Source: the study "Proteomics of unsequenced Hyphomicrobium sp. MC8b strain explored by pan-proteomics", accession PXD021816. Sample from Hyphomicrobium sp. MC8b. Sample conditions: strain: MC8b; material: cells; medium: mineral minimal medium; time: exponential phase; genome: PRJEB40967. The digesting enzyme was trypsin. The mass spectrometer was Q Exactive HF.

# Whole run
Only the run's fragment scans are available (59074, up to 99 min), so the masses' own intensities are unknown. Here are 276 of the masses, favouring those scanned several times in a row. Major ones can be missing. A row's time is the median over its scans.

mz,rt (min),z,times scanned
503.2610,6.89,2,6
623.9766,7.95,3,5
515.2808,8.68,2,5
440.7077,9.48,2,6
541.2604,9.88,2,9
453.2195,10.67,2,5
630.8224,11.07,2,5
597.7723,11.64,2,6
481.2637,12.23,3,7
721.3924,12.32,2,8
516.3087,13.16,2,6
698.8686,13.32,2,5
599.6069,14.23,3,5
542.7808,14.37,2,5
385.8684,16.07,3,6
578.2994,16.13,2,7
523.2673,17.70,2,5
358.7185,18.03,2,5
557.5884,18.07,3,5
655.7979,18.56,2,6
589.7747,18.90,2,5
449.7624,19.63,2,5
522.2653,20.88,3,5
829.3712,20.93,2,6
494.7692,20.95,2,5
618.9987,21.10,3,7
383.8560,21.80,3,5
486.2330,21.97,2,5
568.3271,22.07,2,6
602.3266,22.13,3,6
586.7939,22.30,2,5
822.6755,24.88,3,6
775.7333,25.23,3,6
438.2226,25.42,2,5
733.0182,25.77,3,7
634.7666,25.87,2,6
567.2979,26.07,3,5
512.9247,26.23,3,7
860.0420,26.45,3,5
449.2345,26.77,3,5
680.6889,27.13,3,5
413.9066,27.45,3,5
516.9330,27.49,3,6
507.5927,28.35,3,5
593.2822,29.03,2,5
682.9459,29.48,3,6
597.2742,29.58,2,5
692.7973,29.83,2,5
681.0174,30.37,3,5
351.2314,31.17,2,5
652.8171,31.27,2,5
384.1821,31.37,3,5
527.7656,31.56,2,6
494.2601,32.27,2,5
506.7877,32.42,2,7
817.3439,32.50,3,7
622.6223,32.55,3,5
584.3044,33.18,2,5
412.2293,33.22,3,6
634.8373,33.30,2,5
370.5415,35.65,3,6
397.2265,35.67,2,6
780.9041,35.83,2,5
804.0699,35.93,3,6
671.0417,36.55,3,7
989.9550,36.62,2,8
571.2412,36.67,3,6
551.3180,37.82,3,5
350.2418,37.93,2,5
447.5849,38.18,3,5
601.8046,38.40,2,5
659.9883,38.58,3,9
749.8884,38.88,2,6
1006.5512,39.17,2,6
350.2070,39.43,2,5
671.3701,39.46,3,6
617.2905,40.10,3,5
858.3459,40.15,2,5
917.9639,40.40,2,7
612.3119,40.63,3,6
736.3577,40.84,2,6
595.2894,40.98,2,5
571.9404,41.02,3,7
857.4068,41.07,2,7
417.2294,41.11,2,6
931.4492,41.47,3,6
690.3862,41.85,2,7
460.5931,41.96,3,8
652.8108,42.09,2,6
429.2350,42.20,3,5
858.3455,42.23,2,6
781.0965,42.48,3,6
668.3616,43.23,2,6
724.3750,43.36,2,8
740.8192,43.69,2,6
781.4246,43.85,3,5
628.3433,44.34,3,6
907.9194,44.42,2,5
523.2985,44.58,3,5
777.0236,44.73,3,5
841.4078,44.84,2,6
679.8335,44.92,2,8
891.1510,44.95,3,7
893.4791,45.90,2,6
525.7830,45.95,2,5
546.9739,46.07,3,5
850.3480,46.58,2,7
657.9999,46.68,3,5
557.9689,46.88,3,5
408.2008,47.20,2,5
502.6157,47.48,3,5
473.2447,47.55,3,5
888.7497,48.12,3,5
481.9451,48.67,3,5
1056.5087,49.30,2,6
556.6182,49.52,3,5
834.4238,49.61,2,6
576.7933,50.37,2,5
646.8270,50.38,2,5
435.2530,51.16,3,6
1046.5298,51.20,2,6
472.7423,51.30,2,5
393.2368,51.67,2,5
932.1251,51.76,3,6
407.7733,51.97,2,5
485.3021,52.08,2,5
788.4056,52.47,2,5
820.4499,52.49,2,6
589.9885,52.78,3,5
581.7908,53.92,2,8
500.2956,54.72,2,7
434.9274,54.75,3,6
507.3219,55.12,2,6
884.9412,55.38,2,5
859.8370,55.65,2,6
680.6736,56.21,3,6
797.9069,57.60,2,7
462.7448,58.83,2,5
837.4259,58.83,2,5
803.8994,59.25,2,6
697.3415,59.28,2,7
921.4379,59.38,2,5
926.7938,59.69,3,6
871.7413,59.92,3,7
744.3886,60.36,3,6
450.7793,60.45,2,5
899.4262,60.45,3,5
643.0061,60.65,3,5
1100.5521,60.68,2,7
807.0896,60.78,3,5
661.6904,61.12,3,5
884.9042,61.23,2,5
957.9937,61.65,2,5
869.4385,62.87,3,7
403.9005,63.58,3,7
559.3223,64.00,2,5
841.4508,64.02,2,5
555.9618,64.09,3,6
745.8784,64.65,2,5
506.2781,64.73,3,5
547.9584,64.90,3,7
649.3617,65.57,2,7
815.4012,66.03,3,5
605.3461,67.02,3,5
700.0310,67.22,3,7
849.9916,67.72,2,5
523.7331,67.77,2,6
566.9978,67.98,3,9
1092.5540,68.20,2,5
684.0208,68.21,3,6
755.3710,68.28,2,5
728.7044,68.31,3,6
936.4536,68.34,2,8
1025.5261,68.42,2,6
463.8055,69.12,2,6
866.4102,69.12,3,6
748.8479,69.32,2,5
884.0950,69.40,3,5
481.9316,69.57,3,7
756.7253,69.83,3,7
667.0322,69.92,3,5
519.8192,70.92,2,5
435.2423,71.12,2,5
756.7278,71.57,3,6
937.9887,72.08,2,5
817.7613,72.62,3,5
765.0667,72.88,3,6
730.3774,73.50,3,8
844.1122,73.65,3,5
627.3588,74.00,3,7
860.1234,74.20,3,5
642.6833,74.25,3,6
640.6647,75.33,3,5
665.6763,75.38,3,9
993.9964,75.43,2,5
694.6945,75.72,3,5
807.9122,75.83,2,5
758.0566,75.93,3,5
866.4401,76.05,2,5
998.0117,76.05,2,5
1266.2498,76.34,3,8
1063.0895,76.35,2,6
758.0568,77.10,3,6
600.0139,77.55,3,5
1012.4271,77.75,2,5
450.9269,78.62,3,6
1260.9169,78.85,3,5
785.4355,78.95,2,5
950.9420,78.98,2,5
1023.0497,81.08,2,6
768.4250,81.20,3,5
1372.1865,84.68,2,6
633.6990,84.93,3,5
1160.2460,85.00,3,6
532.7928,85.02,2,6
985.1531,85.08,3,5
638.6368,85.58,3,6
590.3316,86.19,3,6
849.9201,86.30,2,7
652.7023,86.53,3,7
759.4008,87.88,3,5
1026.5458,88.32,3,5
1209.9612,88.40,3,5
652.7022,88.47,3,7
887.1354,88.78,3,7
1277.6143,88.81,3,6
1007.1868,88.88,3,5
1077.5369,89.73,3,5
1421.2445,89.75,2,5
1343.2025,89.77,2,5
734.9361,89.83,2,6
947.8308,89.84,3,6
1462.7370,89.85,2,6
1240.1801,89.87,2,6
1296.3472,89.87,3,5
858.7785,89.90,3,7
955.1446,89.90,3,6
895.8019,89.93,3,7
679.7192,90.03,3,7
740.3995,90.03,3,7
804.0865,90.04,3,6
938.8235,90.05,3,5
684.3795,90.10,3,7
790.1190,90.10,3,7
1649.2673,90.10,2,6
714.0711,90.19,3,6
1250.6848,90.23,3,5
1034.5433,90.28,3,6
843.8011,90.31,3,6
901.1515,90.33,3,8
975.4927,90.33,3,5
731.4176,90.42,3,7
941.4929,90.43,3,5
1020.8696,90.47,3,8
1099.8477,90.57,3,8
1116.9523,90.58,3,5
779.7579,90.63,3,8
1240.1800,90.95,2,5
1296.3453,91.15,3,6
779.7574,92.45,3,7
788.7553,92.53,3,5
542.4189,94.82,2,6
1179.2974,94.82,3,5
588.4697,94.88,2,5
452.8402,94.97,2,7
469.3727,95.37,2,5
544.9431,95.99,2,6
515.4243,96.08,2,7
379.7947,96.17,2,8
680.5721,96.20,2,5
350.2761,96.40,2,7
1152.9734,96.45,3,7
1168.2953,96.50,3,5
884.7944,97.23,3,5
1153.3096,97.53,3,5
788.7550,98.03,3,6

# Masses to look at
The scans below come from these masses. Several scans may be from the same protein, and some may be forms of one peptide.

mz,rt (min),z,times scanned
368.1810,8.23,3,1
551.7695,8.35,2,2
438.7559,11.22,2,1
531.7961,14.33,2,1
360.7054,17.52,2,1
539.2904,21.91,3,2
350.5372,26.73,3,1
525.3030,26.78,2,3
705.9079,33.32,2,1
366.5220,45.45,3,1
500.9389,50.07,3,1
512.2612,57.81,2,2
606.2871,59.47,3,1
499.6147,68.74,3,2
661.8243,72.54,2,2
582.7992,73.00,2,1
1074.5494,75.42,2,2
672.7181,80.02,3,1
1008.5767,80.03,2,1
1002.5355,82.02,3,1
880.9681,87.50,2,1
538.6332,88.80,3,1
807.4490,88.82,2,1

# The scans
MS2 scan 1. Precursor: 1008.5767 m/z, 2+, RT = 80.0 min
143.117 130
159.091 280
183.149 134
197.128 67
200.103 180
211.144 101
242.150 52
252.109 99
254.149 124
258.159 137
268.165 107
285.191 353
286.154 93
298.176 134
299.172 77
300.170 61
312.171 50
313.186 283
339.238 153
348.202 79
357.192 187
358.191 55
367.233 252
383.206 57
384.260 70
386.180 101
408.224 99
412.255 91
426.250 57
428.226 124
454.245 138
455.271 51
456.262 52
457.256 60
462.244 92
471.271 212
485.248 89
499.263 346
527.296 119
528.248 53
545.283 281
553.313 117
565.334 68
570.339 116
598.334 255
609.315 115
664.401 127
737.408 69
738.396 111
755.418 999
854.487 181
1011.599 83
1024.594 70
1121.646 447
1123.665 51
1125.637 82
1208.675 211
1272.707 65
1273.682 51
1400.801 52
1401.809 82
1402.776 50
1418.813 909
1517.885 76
Peptide matches: {"AAGIWVPISPGIVPIHNFK": 0.99}
Matched peaks:
| m/z | ion |
|---|---|
| 159.091 | imm W |
| 183.149 | PI-28 internal |
| 197.128 | VP internal |
| 200.103 | b3 |
| 211.144 | PI internal |
| 242.150 | AGI internal |
| 252.109 | HN internal |
| 258.159 | WV-28 internal |
| 268.165 | PGI internal |
| 285.191 | a4 |
| 286.154 | WV internal |
| 298.176 | PIS internal |
| 300.170 | IW internal |
| 313.186 | b4 |
| 348.202 | PIH internal |
| 357.192 | GIW internal |
| 367.233 | PGIV internal |
| 383.206 | WVP internal |
| 408.224 | y3 |
| 428.226 | AGIW internal |
| 456.262 | GIWV internal |
| 462.244 | PIHN internal |
| 471.271 | a5 |
| 499.263 | b5 |
| 545.283 | y4 |
| 565.334 | PISPGI internal |
| 570.339 | a6 |
| 598.334 | b6 |
| 609.315 | PIHNF internal |
| 738.396 | y6-17 |
| 755.418 | y6 |
| 854.487 | y7 |
| 1024.594 | y9 |
| 1121.646 | y10 |
| 1208.675 | y11 |
| 1400.801 | y13-18 |
| 1401.809 | y13-18+i |
| 1418.813 | y13 |
| 1517.885 | y14 |

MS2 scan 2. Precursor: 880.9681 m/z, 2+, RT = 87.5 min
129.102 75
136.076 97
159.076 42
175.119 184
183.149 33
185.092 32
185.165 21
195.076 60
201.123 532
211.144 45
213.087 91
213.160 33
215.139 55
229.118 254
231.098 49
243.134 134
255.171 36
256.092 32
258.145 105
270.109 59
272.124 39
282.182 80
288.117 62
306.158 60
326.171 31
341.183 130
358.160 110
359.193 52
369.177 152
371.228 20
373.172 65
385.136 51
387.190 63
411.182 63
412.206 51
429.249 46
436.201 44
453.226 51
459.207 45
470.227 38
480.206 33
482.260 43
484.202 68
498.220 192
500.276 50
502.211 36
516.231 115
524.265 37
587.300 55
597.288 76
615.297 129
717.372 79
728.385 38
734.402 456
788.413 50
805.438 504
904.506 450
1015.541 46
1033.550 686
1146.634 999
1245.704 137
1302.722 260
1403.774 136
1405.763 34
Peptide matches: {"DIETGVIEVAPLAFMR": 0.99}
Matched peaks:
| m/z | ion |
|---|---|
| 159.076 | TG internal |
| 175.119 | y1 |
| 183.149 | PL-28 internal |
| 185.165 | VI-28 internal |
| 201.123 | a2 |
| 211.144 | PL internal |
| 213.087 | ET-18 internal |
| 213.160 | VI internal |
| 215.139 | IE-28 internal |
| 229.118 | b2 |
| 231.098 | ET internal |
| 243.134 | IE internal |
| 258.145 | TGV internal |
| 270.109 | ETG-18 internal |
| 282.182 | APL internal |
| 288.117 | ETG internal |
| 306.158 | y2 |
| 358.160 | b3 |
| 371.228 | TGVI internal |
| 387.190 | ETGV internal |
| 429.249 | PLAF internal |
| 436.201 | y3-17 |
| 453.226 | y3 |
| 459.207 | b4 |
| 498.220 | b5-18 |
| 516.231 | b5 |
| 524.265 | y4 |
| 587.300 | a6 |
| 597.288 | b6-18 |
| 615.297 | b6 |
| 717.372 | y6-17 |
| 728.385 | b7 |
| 734.402 | y6 |
| 788.413 | y7-17 |
| 805.438 | y7 |
| 904.506 | y8 |
| 1015.541 | y9-18 |
| 1033.550 | y9 |
| 1146.634 | y10 |
| 1245.704 | y11 |
| 1302.722 | y12 |
| 1403.774 | y13 |

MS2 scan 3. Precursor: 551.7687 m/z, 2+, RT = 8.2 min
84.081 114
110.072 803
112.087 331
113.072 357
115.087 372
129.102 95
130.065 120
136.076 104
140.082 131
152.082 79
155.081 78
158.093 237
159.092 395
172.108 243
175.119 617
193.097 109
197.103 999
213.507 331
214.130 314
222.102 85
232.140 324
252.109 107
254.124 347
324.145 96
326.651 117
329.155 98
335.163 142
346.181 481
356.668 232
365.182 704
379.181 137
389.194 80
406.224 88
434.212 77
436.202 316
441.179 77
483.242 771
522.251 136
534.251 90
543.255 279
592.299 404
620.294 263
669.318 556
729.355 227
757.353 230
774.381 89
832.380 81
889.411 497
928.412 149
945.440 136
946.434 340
Peptide matches: {"GRGYWHNGR": 0.99}
Matched peaks:
| m/z | ion |
|---|---|
| 110.072 | imm H |
| 112.087 | imm R-17 |
| 136.076 | imm Y |
| 158.093 | y1-17 |
| 159.092 | imm W |
| 175.119 | y1 |
| 197.103 | b2-17 |
| 214.130 | b2 |
| 232.140 | y2 |
| 252.109 | HN internal |
| 254.124 | b3-17 |
| 324.145 | WH internal |
| 326.651 | y5-17^2 |
| 329.155 | y3-17 |
| 335.163 | y5^2 |
| 346.181 | y3 |
| 379.181 | b6^2 |
| 434.212 | b4 |
| 436.202 | b7^2 |
| 483.242 | y4 |
| 543.255 | prec-17^2 |
| 592.299 | a5 |
| 620.294 | b5 |
| 669.318 | y5 |
| 729.355 | a6 |
| 757.353 | b6 |
| 832.380 | y6 |
| 889.411 | y7 |
| 928.412 | b8 |

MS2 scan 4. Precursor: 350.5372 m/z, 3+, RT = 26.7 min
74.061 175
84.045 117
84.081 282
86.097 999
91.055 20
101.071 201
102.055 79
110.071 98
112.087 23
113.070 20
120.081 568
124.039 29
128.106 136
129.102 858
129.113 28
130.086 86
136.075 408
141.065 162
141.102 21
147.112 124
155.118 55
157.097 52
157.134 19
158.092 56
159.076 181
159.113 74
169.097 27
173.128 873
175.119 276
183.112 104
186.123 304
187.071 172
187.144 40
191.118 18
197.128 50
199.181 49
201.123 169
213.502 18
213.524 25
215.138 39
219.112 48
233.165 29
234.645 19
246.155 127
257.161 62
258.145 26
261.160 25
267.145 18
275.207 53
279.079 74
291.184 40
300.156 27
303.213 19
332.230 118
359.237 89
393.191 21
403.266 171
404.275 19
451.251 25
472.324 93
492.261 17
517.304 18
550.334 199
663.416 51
Peptide matches: {"TVAEVFAGKK": 0.99}
Matched peaks:
| m/z | ion |
|---|---|
| 74.061 | y1^2 |
| 84.045 | imm E-18 |
| 84.081 | imm K-17 |
| 102.055 | imm E |
| 120.081 | imm F |
| 129.102 | y1-18 |
| 130.086 | y1-17 |
| 147.112 | y1 |
| 173.128 | a2 |
| 183.112 | b2-18 |
| 201.123 | b2 |
| 257.161 | AGK internal |
| 275.207 | y2 |
| 300.156 | VAE internal |
| 332.230 | y3 |
| 403.266 | y4 |
| 550.334 | y5 |

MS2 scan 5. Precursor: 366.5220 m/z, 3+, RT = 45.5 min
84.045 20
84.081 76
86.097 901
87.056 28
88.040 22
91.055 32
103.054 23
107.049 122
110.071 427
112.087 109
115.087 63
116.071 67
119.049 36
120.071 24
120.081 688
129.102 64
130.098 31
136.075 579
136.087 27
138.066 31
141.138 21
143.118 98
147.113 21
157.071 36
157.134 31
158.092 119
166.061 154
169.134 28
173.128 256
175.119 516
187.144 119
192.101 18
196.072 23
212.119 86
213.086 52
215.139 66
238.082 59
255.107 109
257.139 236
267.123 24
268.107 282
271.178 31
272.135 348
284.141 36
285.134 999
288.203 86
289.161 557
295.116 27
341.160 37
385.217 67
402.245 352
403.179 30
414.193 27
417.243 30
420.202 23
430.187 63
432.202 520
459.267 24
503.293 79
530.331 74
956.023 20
Peptide matches: {"FHFYTLNR": 0.99}
Matched peaks:
| m/z | ion |
|---|---|
| 86.097 | imm L/I |
| 87.056 | imm N |
| 110.071 | imm H |
| 112.087 | imm R-17 |
| 120.081 | imm F |
| 136.075 | imm Y |
| 158.092 | y1-17 |
| 175.119 | y1 |
| 187.144 | TL-28 internal |
| 215.139 | TL internal |
| 257.139 | a2 |
| 267.123 | b2-18 |
| 272.135 | y2-17 |
| 285.134 | b2 |
| 289.161 | y2 |
| 385.217 | y3-17 |
| 402.245 | y3 |
| 414.193 | b3-18 |
| 432.202 | b3 |
| 503.293 | y4 |

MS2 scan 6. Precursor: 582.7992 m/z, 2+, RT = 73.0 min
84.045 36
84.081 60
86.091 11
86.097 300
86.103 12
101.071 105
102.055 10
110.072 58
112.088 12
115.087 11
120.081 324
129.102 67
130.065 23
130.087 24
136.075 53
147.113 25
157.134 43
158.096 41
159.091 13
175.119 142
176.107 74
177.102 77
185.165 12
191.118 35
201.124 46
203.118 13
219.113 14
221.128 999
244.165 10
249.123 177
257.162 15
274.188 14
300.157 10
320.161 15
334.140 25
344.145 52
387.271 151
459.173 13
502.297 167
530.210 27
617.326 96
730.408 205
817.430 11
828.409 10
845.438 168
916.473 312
Peptide matches: unassigned

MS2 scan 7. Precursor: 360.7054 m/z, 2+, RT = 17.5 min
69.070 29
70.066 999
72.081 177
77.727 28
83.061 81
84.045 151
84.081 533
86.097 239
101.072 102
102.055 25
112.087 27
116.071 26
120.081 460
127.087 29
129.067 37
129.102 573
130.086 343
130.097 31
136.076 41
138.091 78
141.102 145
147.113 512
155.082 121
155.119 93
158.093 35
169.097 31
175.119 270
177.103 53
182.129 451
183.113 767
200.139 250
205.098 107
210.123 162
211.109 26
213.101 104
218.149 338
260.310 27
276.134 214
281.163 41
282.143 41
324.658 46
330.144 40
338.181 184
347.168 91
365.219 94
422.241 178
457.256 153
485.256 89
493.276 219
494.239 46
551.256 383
Peptide matches: {"QVAGFAK": 0.95}
Matched peaks:
| m/z | ion |
|---|---|
| 72.081 | imm V |
| 84.045 | imm Q-17 |
| 84.081 | imm K-17 |
| 101.072 | a1 |
| 120.081 | imm F |
| 129.102 | y1-18 |
| 130.086 | y1-17 |
| 147.113 | y1 |
| 200.139 | a2 |
| 210.123 | b2-18 |
| 211.109 | b2-17 |
| 218.149 | y2 |
| 276.134 | AGF internal |
| 281.163 | b3-18 |
| 282.143 | b3-17 |
| 338.181 | b4-18 |
| 347.168 | AGFA internal |
| 365.219 | y3 |
| 422.241 | y4 |
| 485.256 | b5-18 |
| 493.276 | y5 |

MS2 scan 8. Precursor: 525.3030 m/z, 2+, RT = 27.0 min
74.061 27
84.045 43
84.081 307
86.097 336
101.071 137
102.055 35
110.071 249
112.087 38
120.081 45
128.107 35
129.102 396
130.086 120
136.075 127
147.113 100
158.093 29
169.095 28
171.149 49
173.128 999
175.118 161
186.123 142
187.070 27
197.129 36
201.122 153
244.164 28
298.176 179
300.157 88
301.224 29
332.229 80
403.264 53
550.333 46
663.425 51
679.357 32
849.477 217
The same neutral mass as scan 4, in a different charge state and at about the same time. The peaks in common include scan 4's b2, y1, y3, y4 and y5.
Peptide matches: {"TVAEVFAGKK": 0.99}
Matched peaks:
| m/z | ion |
|---|---|
| 74.061 | a1 |
| 84.045 | imm E-18 |
| 84.081 | imm K-17 |
| 102.055 | imm E |
| 120.081 | imm F |
| 129.102 | y1-18 |
| 130.086 | y1-17 |
| 147.113 | y1 |
| 173.128 | a2 |
| 186.123 | GK internal |
| 201.122 | b2 |
| 244.164 | a3 |
| 300.157 | VAE internal |
| 332.229 | y3 |
| 403.264 | y4 |
| 550.333 | y5 |
| 849.477 | y8 |

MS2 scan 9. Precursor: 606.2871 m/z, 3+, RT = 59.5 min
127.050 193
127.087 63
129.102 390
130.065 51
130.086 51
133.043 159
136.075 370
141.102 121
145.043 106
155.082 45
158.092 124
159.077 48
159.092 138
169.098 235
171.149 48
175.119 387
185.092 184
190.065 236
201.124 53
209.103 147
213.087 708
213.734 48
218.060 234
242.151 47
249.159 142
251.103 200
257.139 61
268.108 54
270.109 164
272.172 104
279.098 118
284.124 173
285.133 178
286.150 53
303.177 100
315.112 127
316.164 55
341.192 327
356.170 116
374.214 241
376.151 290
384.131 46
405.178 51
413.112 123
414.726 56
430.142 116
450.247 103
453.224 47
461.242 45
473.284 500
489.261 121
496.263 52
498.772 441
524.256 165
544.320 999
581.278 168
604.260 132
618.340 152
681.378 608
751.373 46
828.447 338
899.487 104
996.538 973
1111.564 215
Peptide matches: {"C[Carbamidomethyl]GPDYIDPAFHVAAAGR": 0.98}
Matched peaks:
| m/z | ion |
|---|---|
| 127.087 | GP-28 internal |
| 133.043 | a1 |
| 136.075 | imm Y |
| 141.102 | PA-28 internal |
| 155.082 | GP internal |
| 158.092 | y1-17 |
| 169.098 | PA internal |
| 175.119 | y1 |
| 185.092 | PD-28 internal |
| 190.065 | a2 |
| 213.087 | PD internal |
| 218.060 | b2 |
| 242.151 | VAA internal |
| 251.103 | DY-28 internal |
| 257.139 | FH-28 internal |
| 270.109 | GPD internal |
| 279.098 | DY internal |
| 284.124 | DPA internal |
| 285.133 | FH internal |
| 286.150 | y3-17 |
| 303.177 | y3 |
| 315.112 | b3 |
| 316.164 | PAF internal |
| 341.192 | y7^2 |
| 356.170 | AFH internal |
| 374.214 | y4 |
| 376.151 | PDY internal |
| 414.726 | y8^2 |
| 430.142 | b4 |
| 450.247 | y9^2 |
| 453.224 | PAFH internal |
| 498.772 | y10^2 |
| 544.320 | y6 |
| 604.260 | PDYID internal |
| 681.378 | y7 |
| 828.447 | y8 |
| 899.487 | y9 |
| 996.538 | y10 |
| 1111.564 | y11 |

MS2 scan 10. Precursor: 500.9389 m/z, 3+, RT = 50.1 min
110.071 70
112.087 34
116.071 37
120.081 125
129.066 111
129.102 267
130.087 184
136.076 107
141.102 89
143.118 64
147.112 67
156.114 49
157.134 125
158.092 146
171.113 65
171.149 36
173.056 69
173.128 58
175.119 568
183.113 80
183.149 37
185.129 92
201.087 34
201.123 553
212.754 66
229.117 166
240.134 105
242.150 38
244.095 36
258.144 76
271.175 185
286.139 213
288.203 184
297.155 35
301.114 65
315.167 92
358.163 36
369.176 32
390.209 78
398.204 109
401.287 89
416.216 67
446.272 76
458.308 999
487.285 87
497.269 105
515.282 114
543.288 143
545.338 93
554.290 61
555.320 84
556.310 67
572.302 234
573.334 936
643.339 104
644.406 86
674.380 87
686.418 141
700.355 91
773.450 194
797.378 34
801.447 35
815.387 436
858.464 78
Peptide matches: {"KGETVGAGDIDGLIR": 0.99}
Matched peaks:
| m/z | ion |
|---|---|
| 112.087 | imm R-17 |
| 129.066 | GA internal |
| 143.118 | GL-28 internal |
| 158.092 | y1-17 |
| 171.113 | GL internal |
| 173.056 | GD internal |
| 173.128 | TV-28 internal |
| 175.119 | y1 |
| 183.113 | TV-18 internal |
| 201.123 | TV internal |
| 229.117 | DI internal |
| 244.095 | AGD internal |
| 258.144 | b5^2 |
| 271.175 | y2-17 |
| 286.139 | GDI internal |
| 288.203 | y2 |
| 297.155 | b3-18 |
| 301.114 | GAGD internal |
| 315.167 | b3 |
| 398.204 | b4-18 |
| 401.287 | y3 |
| 416.216 | b4 |
| 458.308 | y4 |
| 487.285 | a5 |
| 497.269 | b5-18 |
| 515.282 | b5 |
| 554.290 | b6-18 |
| 555.320 | y5-18 |
| 556.310 | y5-17 |
| 572.302 | b6 |
| 573.334 | y5 |
| 643.339 | b7 |
| 686.418 | y6 |
| 700.355 | b8 |
| 797.378 | b9-18 |
| 801.447 | y7 |
| 815.387 | b9 |
| 858.464 | y8 |

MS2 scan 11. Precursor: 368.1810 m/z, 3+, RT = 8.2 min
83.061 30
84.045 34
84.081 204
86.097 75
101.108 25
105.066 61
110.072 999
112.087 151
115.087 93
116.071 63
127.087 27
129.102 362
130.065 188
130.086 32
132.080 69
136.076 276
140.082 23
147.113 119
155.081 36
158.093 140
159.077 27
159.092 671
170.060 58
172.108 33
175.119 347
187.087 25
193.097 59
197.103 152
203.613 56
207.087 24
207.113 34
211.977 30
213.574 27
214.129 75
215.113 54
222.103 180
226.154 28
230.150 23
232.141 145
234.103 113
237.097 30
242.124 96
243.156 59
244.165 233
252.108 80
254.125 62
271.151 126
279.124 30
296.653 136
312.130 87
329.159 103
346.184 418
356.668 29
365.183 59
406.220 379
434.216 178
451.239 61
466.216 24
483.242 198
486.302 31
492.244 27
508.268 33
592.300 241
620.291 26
The same neutral mass as scan 3, in a different charge state and at about the same time. Recurring here: scan 3's b2, b4, b5, y1, y2, y3 and y4.
Peptide matches: {"GRGYWHNGR": 0.99}
Matched peaks:
| m/z | ion |
|---|---|
| 110.072 | imm H |
| 112.087 | imm R-17 |
| 136.076 | imm Y |
| 158.093 | y1-17 |
| 159.092 | imm W |
| 175.119 | y1 |
| 197.103 | b2-17 |
| 214.129 | b2 |
| 215.113 | y2-17 |
| 232.141 | y2 |
| 242.124 | y4^2 |
| 243.156 | a3 |
| 252.108 | HN internal |
| 254.125 | b3-17 |
| 271.151 | b3 |
| 329.159 | y3-17 |
| 346.184 | y3 |
| 406.220 | a4 |
| 434.216 | b4 |
| 466.216 | y4-17 |
| 483.242 | y4 |
| 592.300 | a5 |
| 620.291 | b5 |

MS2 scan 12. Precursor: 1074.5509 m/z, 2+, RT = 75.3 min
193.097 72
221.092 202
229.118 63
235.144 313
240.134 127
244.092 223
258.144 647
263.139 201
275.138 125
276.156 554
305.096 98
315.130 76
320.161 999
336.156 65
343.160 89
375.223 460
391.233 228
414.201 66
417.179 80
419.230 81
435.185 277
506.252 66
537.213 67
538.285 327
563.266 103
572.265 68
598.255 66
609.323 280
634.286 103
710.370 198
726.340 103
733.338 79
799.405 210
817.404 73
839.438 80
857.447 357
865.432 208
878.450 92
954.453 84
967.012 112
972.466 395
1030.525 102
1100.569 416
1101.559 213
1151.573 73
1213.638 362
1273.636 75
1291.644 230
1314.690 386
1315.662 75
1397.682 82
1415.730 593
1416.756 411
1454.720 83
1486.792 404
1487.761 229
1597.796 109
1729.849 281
Peptide matches: {"VGYVDQATTLKDFTAYVEK": 0.99}
Matched peaks:
| m/z | ion |
|---|---|
| 193.097 | GY-28 internal |
| 221.092 | GY internal |
| 229.118 | VE internal |
| 235.144 | YV-28 internal |
| 244.092 | DQ internal |
| 258.144 | y2-18 |
| 263.139 | YV internal |
| 276.156 | y2 |
| 315.130 | DQA internal |
| 320.161 | b3 |
| 336.156 | TAY internal |
| 343.160 | VDQ internal |
| 375.223 | y3 |
| 391.233 | a4 |
| 419.230 | b4 |
| 435.185 | GYVD internal |
| 538.285 | y4 |
| 609.323 | y5 |
| 710.370 | y6 |
| 733.338 | b7 |
| 799.405 | y14-17^2 |
| 839.438 | y7-18 |
| 857.447 | y7 |
| 865.432 | y15^2 |
| 878.450 | b16-18^2 |
| 954.453 | y8-18 |
| 972.466 | y8 |
| 1030.525 | b10-18 |
| 1100.569 | y9 |
| 1213.638 | y10 |
| 1273.636 | b12-18 |
| 1291.644 | b12 |
| 1314.690 | y11 |
| 1415.730 | y12 |
| 1486.792 | y13 |
| 1597.796 | y14-17 |
| 1729.849 | y15 |

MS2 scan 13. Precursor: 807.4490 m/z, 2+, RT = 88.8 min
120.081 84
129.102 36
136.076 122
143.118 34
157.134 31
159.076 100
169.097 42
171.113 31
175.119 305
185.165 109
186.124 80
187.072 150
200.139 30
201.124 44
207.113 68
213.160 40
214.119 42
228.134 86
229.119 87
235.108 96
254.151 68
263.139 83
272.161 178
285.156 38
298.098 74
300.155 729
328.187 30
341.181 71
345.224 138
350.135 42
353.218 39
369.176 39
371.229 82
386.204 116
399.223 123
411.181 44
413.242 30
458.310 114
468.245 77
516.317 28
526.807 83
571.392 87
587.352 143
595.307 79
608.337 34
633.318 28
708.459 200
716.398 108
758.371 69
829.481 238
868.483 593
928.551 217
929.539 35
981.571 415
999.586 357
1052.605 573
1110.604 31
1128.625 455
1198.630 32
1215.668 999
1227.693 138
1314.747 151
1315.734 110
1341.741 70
Peptide matches: {"ADLVYAIC[Carbamidomethyl]HLLGLR": 0.99}
Matched peaks:
| m/z | ion |
|---|---|
| 136.076 | imm Y |
| 143.118 | LG-28 internal |
| 159.076 | a2 |
| 171.113 | LG internal |
| 175.119 | y1 |
| 185.165 | LV-28 internal |
| 187.072 | b2 |
| 201.124 | DL-28 internal |
| 207.113 | YA-28 internal |
| 213.160 | LV internal |
| 229.119 | DL internal |
| 235.108 | YA internal |
| 263.139 | VY internal |
| 272.161 | a3 |
| 298.098 | C[Carbamidomethyl]H internal |
| 300.155 | b3 |
| 328.187 | DLV internal |
| 345.224 | y3 |
| 371.229 | a4 |
| 399.223 | b4 |
| 411.181 | IC[Carbamidomethyl]H internal |
| 458.310 | y4 |
| 526.807 | y9^2 |
| 571.392 | y5 |
| 608.337 | y10^2 |
| 633.318 | b6 |
| 708.459 | y6 |
| 868.483 | y7 |
| 981.571 | y8 |
| 1052.605 | y9 |
| 1198.630 | y10-17 |
| 1215.668 | y10 |
| 1314.747 | y11 |

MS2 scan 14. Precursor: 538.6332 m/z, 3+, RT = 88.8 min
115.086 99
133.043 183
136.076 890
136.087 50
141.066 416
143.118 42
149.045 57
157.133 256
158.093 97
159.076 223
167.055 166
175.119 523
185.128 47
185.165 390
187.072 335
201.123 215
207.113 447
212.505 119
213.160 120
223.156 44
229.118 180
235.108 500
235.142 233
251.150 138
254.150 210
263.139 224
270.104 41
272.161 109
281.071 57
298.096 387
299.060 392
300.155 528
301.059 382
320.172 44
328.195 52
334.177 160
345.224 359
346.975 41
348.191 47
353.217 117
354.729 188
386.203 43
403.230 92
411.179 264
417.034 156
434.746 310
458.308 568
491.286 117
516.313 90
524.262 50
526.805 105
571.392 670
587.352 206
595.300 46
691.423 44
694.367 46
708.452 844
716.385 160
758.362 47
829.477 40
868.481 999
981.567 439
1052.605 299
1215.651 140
Same neutral mass as scan 13, in a different charge state and at about the same time. The peaks in common include scan 13's y3, y4, y5, y6, y7, y8, y9 and y9^2.
Peptide matches: {"ADLVYAIC[Carbamidomethyl]HLLGLR": 0.99}
Matched peaks:
| m/z | ion |
|---|---|
| 133.043 | imm C(cam) |
| 136.076 | imm Y |
| 157.133 | AI-28 internal |
| 158.093 | y1-17 |
| 159.076 | a2 |
| 175.119 | y1 |
| 185.128 | AI internal |
| 185.165 | LV-28 internal |
| 187.072 | b2 |
| 201.123 | DL-28 internal |
| 207.113 | YA-28 internal |
| 213.160 | LV internal |
| 223.156 | HL-28 internal |
| 229.118 | DL internal |
| 235.108 | YA internal |
| 235.142 | VY-28 internal |
| 251.150 | HL internal |
| 263.139 | VY internal |
| 270.104 | C[Carbamidomethyl]H-28 internal |
| 272.161 | a3 |
| 298.096 | C[Carbamidomethyl]H internal |
| 300.155 | b3 |
| 328.195 | y3-17 |
| 334.177 | VYA internal |
| 345.224 | y3 |
| 348.191 | YAI internal |
| 354.729 | y6^2 |
| 411.179 | IC[Carbamidomethyl]H internal |
| 434.746 | y7^2 |
| 458.308 | y4 |
| 491.286 | y8^2 |
| 524.262 | IC[Carbamidomethyl]HL internal |
| 526.805 | y9^2 |
| 571.392 | y5 |
| 691.423 | y6-17 |
| 708.452 | y6 |
| 868.481 | y7 |
| 981.567 | y8 |
| 1052.605 | y9 |

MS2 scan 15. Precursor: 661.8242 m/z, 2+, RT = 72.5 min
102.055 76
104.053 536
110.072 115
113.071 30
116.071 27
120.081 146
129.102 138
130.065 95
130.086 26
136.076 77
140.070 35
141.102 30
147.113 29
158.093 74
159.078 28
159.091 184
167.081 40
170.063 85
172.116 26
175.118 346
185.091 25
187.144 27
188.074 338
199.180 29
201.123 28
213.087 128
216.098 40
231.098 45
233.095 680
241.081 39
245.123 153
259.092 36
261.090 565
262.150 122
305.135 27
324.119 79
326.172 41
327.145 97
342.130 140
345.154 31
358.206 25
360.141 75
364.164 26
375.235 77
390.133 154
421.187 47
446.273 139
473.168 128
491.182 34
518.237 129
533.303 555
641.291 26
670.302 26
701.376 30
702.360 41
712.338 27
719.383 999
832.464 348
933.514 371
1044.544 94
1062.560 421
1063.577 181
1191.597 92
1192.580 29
Peptide matches: {"MEETLWSSIAR": 0.99}
Matched peaks:
| m/z | ion |
|---|---|
| 102.055 | imm E |
| 104.053 | imm M |
| 158.093 | y1-17 |
| 159.091 | imm W |
| 175.118 | y1 |
| 201.123 | SI internal |
| 213.087 | ET-18 internal |
| 231.098 | ET internal |
| 233.095 | a2 |
| 241.081 | EE-18 internal |
| 259.092 | EE internal |
| 261.090 | b2 |
| 342.130 | EET-18 internal |
| 360.141 | EET internal |
| 390.133 | b3 |
| 446.273 | y4 |
| 473.168 | b4-18 |
| 491.182 | b4 |
| 533.303 | y5 |
| 701.376 | y6-18 |
| 702.360 | y6-17 |
| 719.383 | y6 |
| 832.464 | y7 |
| 933.514 | y8 |
| 1044.544 | y9-18 |
| 1062.560 | y9 |
| 1191.597 | y10 |

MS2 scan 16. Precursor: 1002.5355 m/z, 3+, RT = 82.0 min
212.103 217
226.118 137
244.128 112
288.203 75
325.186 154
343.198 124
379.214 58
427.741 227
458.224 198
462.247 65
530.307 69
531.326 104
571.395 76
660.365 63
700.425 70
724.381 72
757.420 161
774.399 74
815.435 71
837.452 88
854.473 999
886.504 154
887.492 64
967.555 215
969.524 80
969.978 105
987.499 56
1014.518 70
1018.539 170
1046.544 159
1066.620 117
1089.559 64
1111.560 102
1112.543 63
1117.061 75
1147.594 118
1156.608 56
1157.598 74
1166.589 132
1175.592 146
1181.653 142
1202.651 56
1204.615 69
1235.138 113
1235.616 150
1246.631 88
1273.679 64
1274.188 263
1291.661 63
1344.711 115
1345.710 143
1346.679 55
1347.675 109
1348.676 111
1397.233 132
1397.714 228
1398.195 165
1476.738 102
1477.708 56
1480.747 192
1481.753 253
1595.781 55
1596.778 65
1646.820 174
Peptide matches: {"DKVDPYLRPLYDALYDVLPPEKVER via the M+2 peak": 0.90}
Matched peaks:
| m/z | ion |
|---|---|
| 226.118 | b2-18 |
| 244.128 | b2 |
| 325.186 | b3-18 |
| 343.198 | b3 |
| 379.214 | y6^2 |
| 427.741 | y7^2 |
| 458.224 | b4 |
| 530.307 | PYLR internal |
| 531.326 | y4 |
| 660.365 | y5 |
| 757.420 | y6 |
| 837.452 | y7-17 |
| 854.473 | y7 |
| 967.555 | y8 |
| 969.524 | b8-18 |
| 1066.620 | y9 |
| 1181.653 | y10 |
| 1273.679 | y21^2 |
| 1274.188 | y21^2+i |
| 1344.711 | y11 |
| 1345.710 | y11+i |

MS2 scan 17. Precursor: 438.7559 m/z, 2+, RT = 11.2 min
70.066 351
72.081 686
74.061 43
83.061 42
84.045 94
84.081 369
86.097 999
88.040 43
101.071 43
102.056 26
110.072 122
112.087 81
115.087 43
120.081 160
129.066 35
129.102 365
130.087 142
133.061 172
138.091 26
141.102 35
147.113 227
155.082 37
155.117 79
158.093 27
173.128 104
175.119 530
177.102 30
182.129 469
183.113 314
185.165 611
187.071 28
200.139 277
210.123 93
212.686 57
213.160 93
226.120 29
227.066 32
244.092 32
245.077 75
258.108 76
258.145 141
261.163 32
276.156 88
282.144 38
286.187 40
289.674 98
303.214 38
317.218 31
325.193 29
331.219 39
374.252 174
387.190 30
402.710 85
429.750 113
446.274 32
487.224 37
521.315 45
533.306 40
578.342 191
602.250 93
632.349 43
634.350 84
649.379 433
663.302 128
Relative to scan 7, this peptide measures about 156.10 Da heavier. Moved by the same mass: scan 7's y1 to 303.214 (y2 here), y2 to 374.252 (y3 here), y3 to 521.315 (y4 here), y4 to 578.342 (y5 here), y5 to 649.379 (y6 here).
Peptide matches: {"QVAGFAKR": 0.99}
Matched peaks:
| m/z | ion |
|---|---|
| 72.081 | imm V |
| 84.045 | imm Q-17 |
| 84.081 | imm K-17 |
| 101.071 | a1 |
| 112.087 | imm R-17 |
| 120.081 | imm F |
| 158.093 | y1-17 |
| 175.119 | y1 |
| 200.139 | a2 |
| 210.123 | b2-18 |
| 261.163 | y4^2 |
| 282.144 | b3-17 |
| 286.187 | y2-17 |
| 289.674 | y5^2 |
| 303.214 | y2 |
| 325.193 | y6^2 |
| 374.252 | y3 |
| 429.750 | prec-18^2 |
| 521.315 | y4 |
| 578.342 | y5 |
| 632.349 | y6-17 |
| 649.379 | y6 |

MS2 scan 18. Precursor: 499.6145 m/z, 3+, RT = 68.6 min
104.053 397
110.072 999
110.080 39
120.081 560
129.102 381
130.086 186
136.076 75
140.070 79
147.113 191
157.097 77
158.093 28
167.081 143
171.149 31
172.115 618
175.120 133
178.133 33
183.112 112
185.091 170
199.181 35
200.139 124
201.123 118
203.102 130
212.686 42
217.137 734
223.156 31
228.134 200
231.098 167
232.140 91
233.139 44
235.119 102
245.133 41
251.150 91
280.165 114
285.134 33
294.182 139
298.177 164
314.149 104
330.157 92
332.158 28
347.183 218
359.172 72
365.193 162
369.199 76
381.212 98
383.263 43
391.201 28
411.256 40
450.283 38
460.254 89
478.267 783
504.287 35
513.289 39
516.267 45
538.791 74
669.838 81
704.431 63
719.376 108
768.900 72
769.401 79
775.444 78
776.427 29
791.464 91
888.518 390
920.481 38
Peptide matches: {"MINIHPSLLPSFK": 0.99}
Matched peaks:
| m/z | ion |
|---|---|
| 104.053 | imm M |
| 110.072 | imm H |
| 120.081 | imm F |
| 129.102 | y1-18 |
| 130.086 | y1-17 |
| 147.113 | y1 |
| 157.097 | PS-28 internal |
| 167.081 | PS-18 internal |
| 183.112 | SL-18 internal |
| 185.091 | PS internal |
| 200.139 | IN-28 internal |
| 201.123 | SL internal |
| 217.137 | a2 |
| 223.156 | IH-28 internal |
| 228.134 | IN internal |
| 235.119 | HP internal |
| 245.133 | b2 |
| 251.150 | IH internal |
| 280.165 | PSL-18 internal |
| 294.182 | y2 |
| 298.177 | PSL internal |
| 314.149 | PSF-18 internal |
| 332.158 | PSF internal |
| 359.172 | b3 |
| 365.193 | NIH internal |
| 381.212 | y3 |
| 411.256 | PSLL internal |
| 460.254 | y4-18 |
| 478.267 | y4 |
| 504.287 | y9-18^2 |
| 513.289 | y9^2 |
| 704.431 | y6 |
| 791.464 | y7 |
| 888.518 | y8 |

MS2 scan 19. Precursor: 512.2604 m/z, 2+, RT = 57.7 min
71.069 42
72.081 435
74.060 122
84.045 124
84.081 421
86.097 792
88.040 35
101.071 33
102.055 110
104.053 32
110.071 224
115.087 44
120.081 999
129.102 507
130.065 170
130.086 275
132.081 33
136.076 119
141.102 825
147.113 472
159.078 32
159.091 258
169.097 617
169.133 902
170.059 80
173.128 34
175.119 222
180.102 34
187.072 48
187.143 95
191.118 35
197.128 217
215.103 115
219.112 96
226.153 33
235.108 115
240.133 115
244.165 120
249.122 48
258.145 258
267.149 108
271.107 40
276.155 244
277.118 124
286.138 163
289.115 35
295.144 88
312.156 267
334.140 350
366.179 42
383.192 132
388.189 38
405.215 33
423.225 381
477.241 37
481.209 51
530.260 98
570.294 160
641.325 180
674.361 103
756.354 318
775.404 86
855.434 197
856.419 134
Peptide matches: {"APVDAFFEK": 0.99}
Matched peaks:
| m/z | ion |
|---|---|
| 72.081 | imm V |
| 84.045 | imm E-18 |
| 84.081 | imm K-17 |
| 88.040 | imm D |
| 102.055 | imm E |
| 120.081 | imm F |
| 129.102 | y1-18 |
| 130.086 | y1-17 |
| 141.102 | a2 |
| 147.113 | y1 |
| 159.078 | DA-28 internal |
| 169.097 | b2 |
| 169.133 | PV-28 internal |
| 187.072 | DA internal |
| 191.118 | AF-28 internal |
| 197.128 | PV internal |
| 215.103 | VD internal |
| 219.112 | AF internal |
| 249.122 | FE-28 internal |
| 258.145 | y2-18 |
| 267.149 | FF-28 internal |
| 276.155 | y2 |
| 277.118 | FE internal |
| 286.138 | VDA internal |
| 295.144 | FF internal |
| 312.156 | PVD internal |
| 334.140 | DAF internal |
| 366.179 | AFF internal |
| 383.192 | b4 |
| 405.215 | y3-18 |
| 423.225 | y3 |
| 481.209 | DAFF internal |
| 530.260 | PVDAF internal |
| 570.294 | y4 |
| 641.325 | y5 |
| 756.354 | y6 |
| 855.434 | y7 |

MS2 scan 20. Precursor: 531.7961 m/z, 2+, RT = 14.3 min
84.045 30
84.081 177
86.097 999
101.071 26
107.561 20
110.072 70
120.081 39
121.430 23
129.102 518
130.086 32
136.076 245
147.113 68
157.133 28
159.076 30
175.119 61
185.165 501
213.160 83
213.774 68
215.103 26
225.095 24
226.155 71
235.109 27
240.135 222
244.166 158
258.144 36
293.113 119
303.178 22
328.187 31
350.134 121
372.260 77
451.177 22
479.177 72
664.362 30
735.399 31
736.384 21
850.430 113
Peptide matches: {"IVDAYEKPK": 0.99}
Matched peaks:
| m/z | ion |
|---|---|
| 84.045 | imm E-18 |
| 84.081 | imm K-17 |
| 86.097 | imm L/I |
| 129.102 | y1-18 |
| 130.086 | y1-17 |
| 136.076 | imm Y |
| 147.113 | y1 |
| 185.165 | a2 |
| 213.160 | b2 |
| 215.103 | VD internal |
| 226.155 | y2-18 |
| 235.109 | AY internal |
| 240.135 | EK-18 internal |
| 244.166 | y2 |
| 258.144 | EK internal |
| 293.113 | YE internal |
| 328.187 | b3 |
| 350.134 | DAY internal |
| 372.260 | y3 |
| 479.177 | DAYE internal |
| 664.362 | y5 |
| 735.399 | y6 |
| 850.430 | y7 |

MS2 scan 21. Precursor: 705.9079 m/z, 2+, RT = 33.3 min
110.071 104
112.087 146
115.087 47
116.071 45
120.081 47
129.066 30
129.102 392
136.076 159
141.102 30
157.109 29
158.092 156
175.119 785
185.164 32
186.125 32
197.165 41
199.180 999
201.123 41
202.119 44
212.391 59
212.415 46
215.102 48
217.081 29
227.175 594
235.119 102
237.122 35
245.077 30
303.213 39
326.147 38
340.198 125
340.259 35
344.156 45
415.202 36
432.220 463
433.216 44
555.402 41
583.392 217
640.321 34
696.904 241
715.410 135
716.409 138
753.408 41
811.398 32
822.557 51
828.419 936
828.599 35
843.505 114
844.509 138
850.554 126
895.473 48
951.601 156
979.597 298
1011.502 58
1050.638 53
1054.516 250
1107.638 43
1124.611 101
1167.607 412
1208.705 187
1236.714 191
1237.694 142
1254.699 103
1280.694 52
Peptide matches: {"IILSRPAVEAGER": 0.99}
Matched peaks:
| m/z | ion |
|---|---|
| 112.087 | imm R-17 |
| 129.066 | AG internal |
| 157.109 | y1-18 |
| 158.092 | y1-17 |
| 175.119 | y1 |
| 199.180 | a2 |
| 201.123 | LS internal |
| 227.175 | b2 |
| 340.259 | b3 |
| 344.156 | y3-17 |
| 432.220 | y4 |
| 555.402 | a5 |
| 583.392 | b5 |
| 696.904 | prec-18^2 |
| 811.398 | y8-17 |
| 822.557 | a8 |
| 828.419 | y8 |
| 850.554 | b8 |
| 951.601 | a9 |
| 979.597 | b9 |
| 1050.638 | b10 |
| 1054.516 | y10-17 |
| 1167.607 | y11-17 |
| 1280.694 | y12-17 |

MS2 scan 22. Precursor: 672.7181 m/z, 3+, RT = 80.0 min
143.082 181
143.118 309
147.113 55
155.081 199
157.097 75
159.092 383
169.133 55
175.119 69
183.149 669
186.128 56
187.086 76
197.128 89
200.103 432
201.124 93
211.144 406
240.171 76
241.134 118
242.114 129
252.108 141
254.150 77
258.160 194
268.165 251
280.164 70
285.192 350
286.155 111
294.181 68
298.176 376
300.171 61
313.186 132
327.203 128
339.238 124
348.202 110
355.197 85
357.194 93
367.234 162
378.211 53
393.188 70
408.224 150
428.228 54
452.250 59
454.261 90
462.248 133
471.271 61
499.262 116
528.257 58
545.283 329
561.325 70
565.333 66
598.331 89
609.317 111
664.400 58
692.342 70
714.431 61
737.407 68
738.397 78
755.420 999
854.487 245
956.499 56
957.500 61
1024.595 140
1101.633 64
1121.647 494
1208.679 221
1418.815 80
Same neutral mass as scan 1, in a different charge state and at about the same time. Recurring here: scan 1's y3, y4, y6, y7, y9, y10, y11 and y13.
Peptide matches: {"AAGIWVPISPGIVPIHNFK": 0.99}
Matched peaks:
| m/z | ion |
|---|---|
| 143.082 | b2 |
| 147.113 | y1 |
| 155.081 | PG internal |
| 159.092 | imm W |
| 169.133 | VP-28 internal |
| 183.149 | PI-28 internal |
| 197.128 | VP internal |
| 200.103 | b3 |
| 201.124 | IS internal |
| 211.144 | PI internal |
| 242.114 | SPG internal |
| 252.108 | HN internal |
| 258.160 | WV-28 internal |
| 268.165 | PGI internal |
| 280.164 | PIS-18 internal |
| 285.192 | a4 |
| 286.155 | WV internal |
| 294.181 | y2 |
| 298.176 | PIS internal |
| 300.171 | IW internal |
| 313.186 | b4 |
| 348.202 | PIH internal |
| 355.197 | ISPG internal |
| 357.194 | GIW internal |
| 367.234 | PGIV internal |
| 378.211 | y6^2 |
| 408.224 | y3 |
| 428.228 | AGIW internal |
| 452.250 | PISPG internal |
| 462.248 | PIHN internal |
| 471.271 | a5 |
| 499.262 | b5 |
| 528.257 | y4-17 |
| 545.283 | y4 |
| 561.325 | y10^2 |
| 565.333 | PISPGI internal |
| 598.331 | b6 |
| 609.317 | PIHNF internal |
| 738.397 | y6-17 |
| 755.420 | y6 |
| 854.487 | y7 |
| 1024.595 | y9 |
| 1121.647 | y10 |
| 1208.679 | y11 |
| 1418.815 | y13 |

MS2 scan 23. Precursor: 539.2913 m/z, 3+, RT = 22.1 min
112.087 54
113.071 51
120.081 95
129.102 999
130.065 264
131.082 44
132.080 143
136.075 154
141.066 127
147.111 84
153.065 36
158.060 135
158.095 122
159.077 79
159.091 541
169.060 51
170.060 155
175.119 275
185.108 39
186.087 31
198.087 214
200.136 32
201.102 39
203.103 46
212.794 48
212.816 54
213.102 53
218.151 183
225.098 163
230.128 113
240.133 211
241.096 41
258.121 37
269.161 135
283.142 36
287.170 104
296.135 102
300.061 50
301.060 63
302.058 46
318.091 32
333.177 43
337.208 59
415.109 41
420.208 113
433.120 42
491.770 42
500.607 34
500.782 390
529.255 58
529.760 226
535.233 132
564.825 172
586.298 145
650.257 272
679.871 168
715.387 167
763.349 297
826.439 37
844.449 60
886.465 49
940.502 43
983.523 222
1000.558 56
Peptide matches: no reliable match

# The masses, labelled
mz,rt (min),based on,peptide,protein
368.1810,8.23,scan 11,GRGYWHNGR,Transmembrane protein (A0A1I7N2X7)
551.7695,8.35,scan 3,GRGYWHNGR,Transmembrane protein (A0A1I7N2X7)
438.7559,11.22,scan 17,QVAGFAKR,Methylenetetrahydrofolate reductase (A0A1I7NWR0)
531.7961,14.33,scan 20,IVDAYEKPK,PhoH-like protein (N0B8N8)
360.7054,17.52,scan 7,QVAGFAK,Methylenetetrahydrofolate reductase (A0A1I7NWR0)
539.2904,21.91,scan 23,no label,-
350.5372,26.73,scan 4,TVAEVFAGKK,-
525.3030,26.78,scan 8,TVAEVFAGKK,-
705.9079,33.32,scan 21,IILSRPAVEAGER,PhoH-like protein (N0B8N8)
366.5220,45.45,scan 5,FHFYTLNR,Methylenetetrahydrofolate reductase (A0A1I7NWR0)
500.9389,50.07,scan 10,KGETVGAGDIDGLIR,PhoH-like protein (N0B8N8)
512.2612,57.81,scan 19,APVDAFFEK,-
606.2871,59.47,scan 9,C[Carbamidomethyl]GPDYIDPAFHVAAAGR,-
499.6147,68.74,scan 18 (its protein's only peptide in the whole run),MINIHPSLLPSFK,purN (rests on one peptide)
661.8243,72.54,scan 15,MEETLWSSIAR,a variant or close relative of Methylenetetrahydrofolate reductase (A0A1I7NWR0)
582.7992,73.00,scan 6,no label,-
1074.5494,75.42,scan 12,VGYVDQATTLKDFTAYVEK,-
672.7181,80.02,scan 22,AAGIWVPISPGIVPIHNFK,Methylenetetrahydrofolate reductase (A0A1I7NWR0)
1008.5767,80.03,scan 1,AAGIWVPISPGIVPIHNFK,Methylenetetrahydrofolate reductase (A0A1I7NWR0)
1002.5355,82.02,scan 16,DKVDPYLRPLYDALYDVLPPEKVER via the M+2 peak,PhoH-like protein (N0B8N8)
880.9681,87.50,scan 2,DIETGVIEVAPLAFMR,a variant or close relative of PhoH-like protein (N0B8N8)
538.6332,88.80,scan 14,ADLVYAIC[Carbamidomethyl]HLLGLR,Methylenetetrahydrofolate reductase (A0A1I7NWR0)
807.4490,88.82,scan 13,ADLVYAIC[Carbamidomethyl]HLLGLR,Methylenetetrahydrofolate reductase (A0A1I7NWR0)

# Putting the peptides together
- Scans 1, 5, 7, 13, 14, 15, 17 and 22: 6 peptides of Methylenetetrahydrofolate reductase (SAMN04488557_4057, A0A1I7NWR0, Hyphomicrobium facile) or of its close relatives.
- Scans 2, 10, 16, 20 and 21: 5 peptides of PhoH-like protein (HYPDE_41533, N0B8N8, Hyphomicrobium denitrificans) or of its close relatives.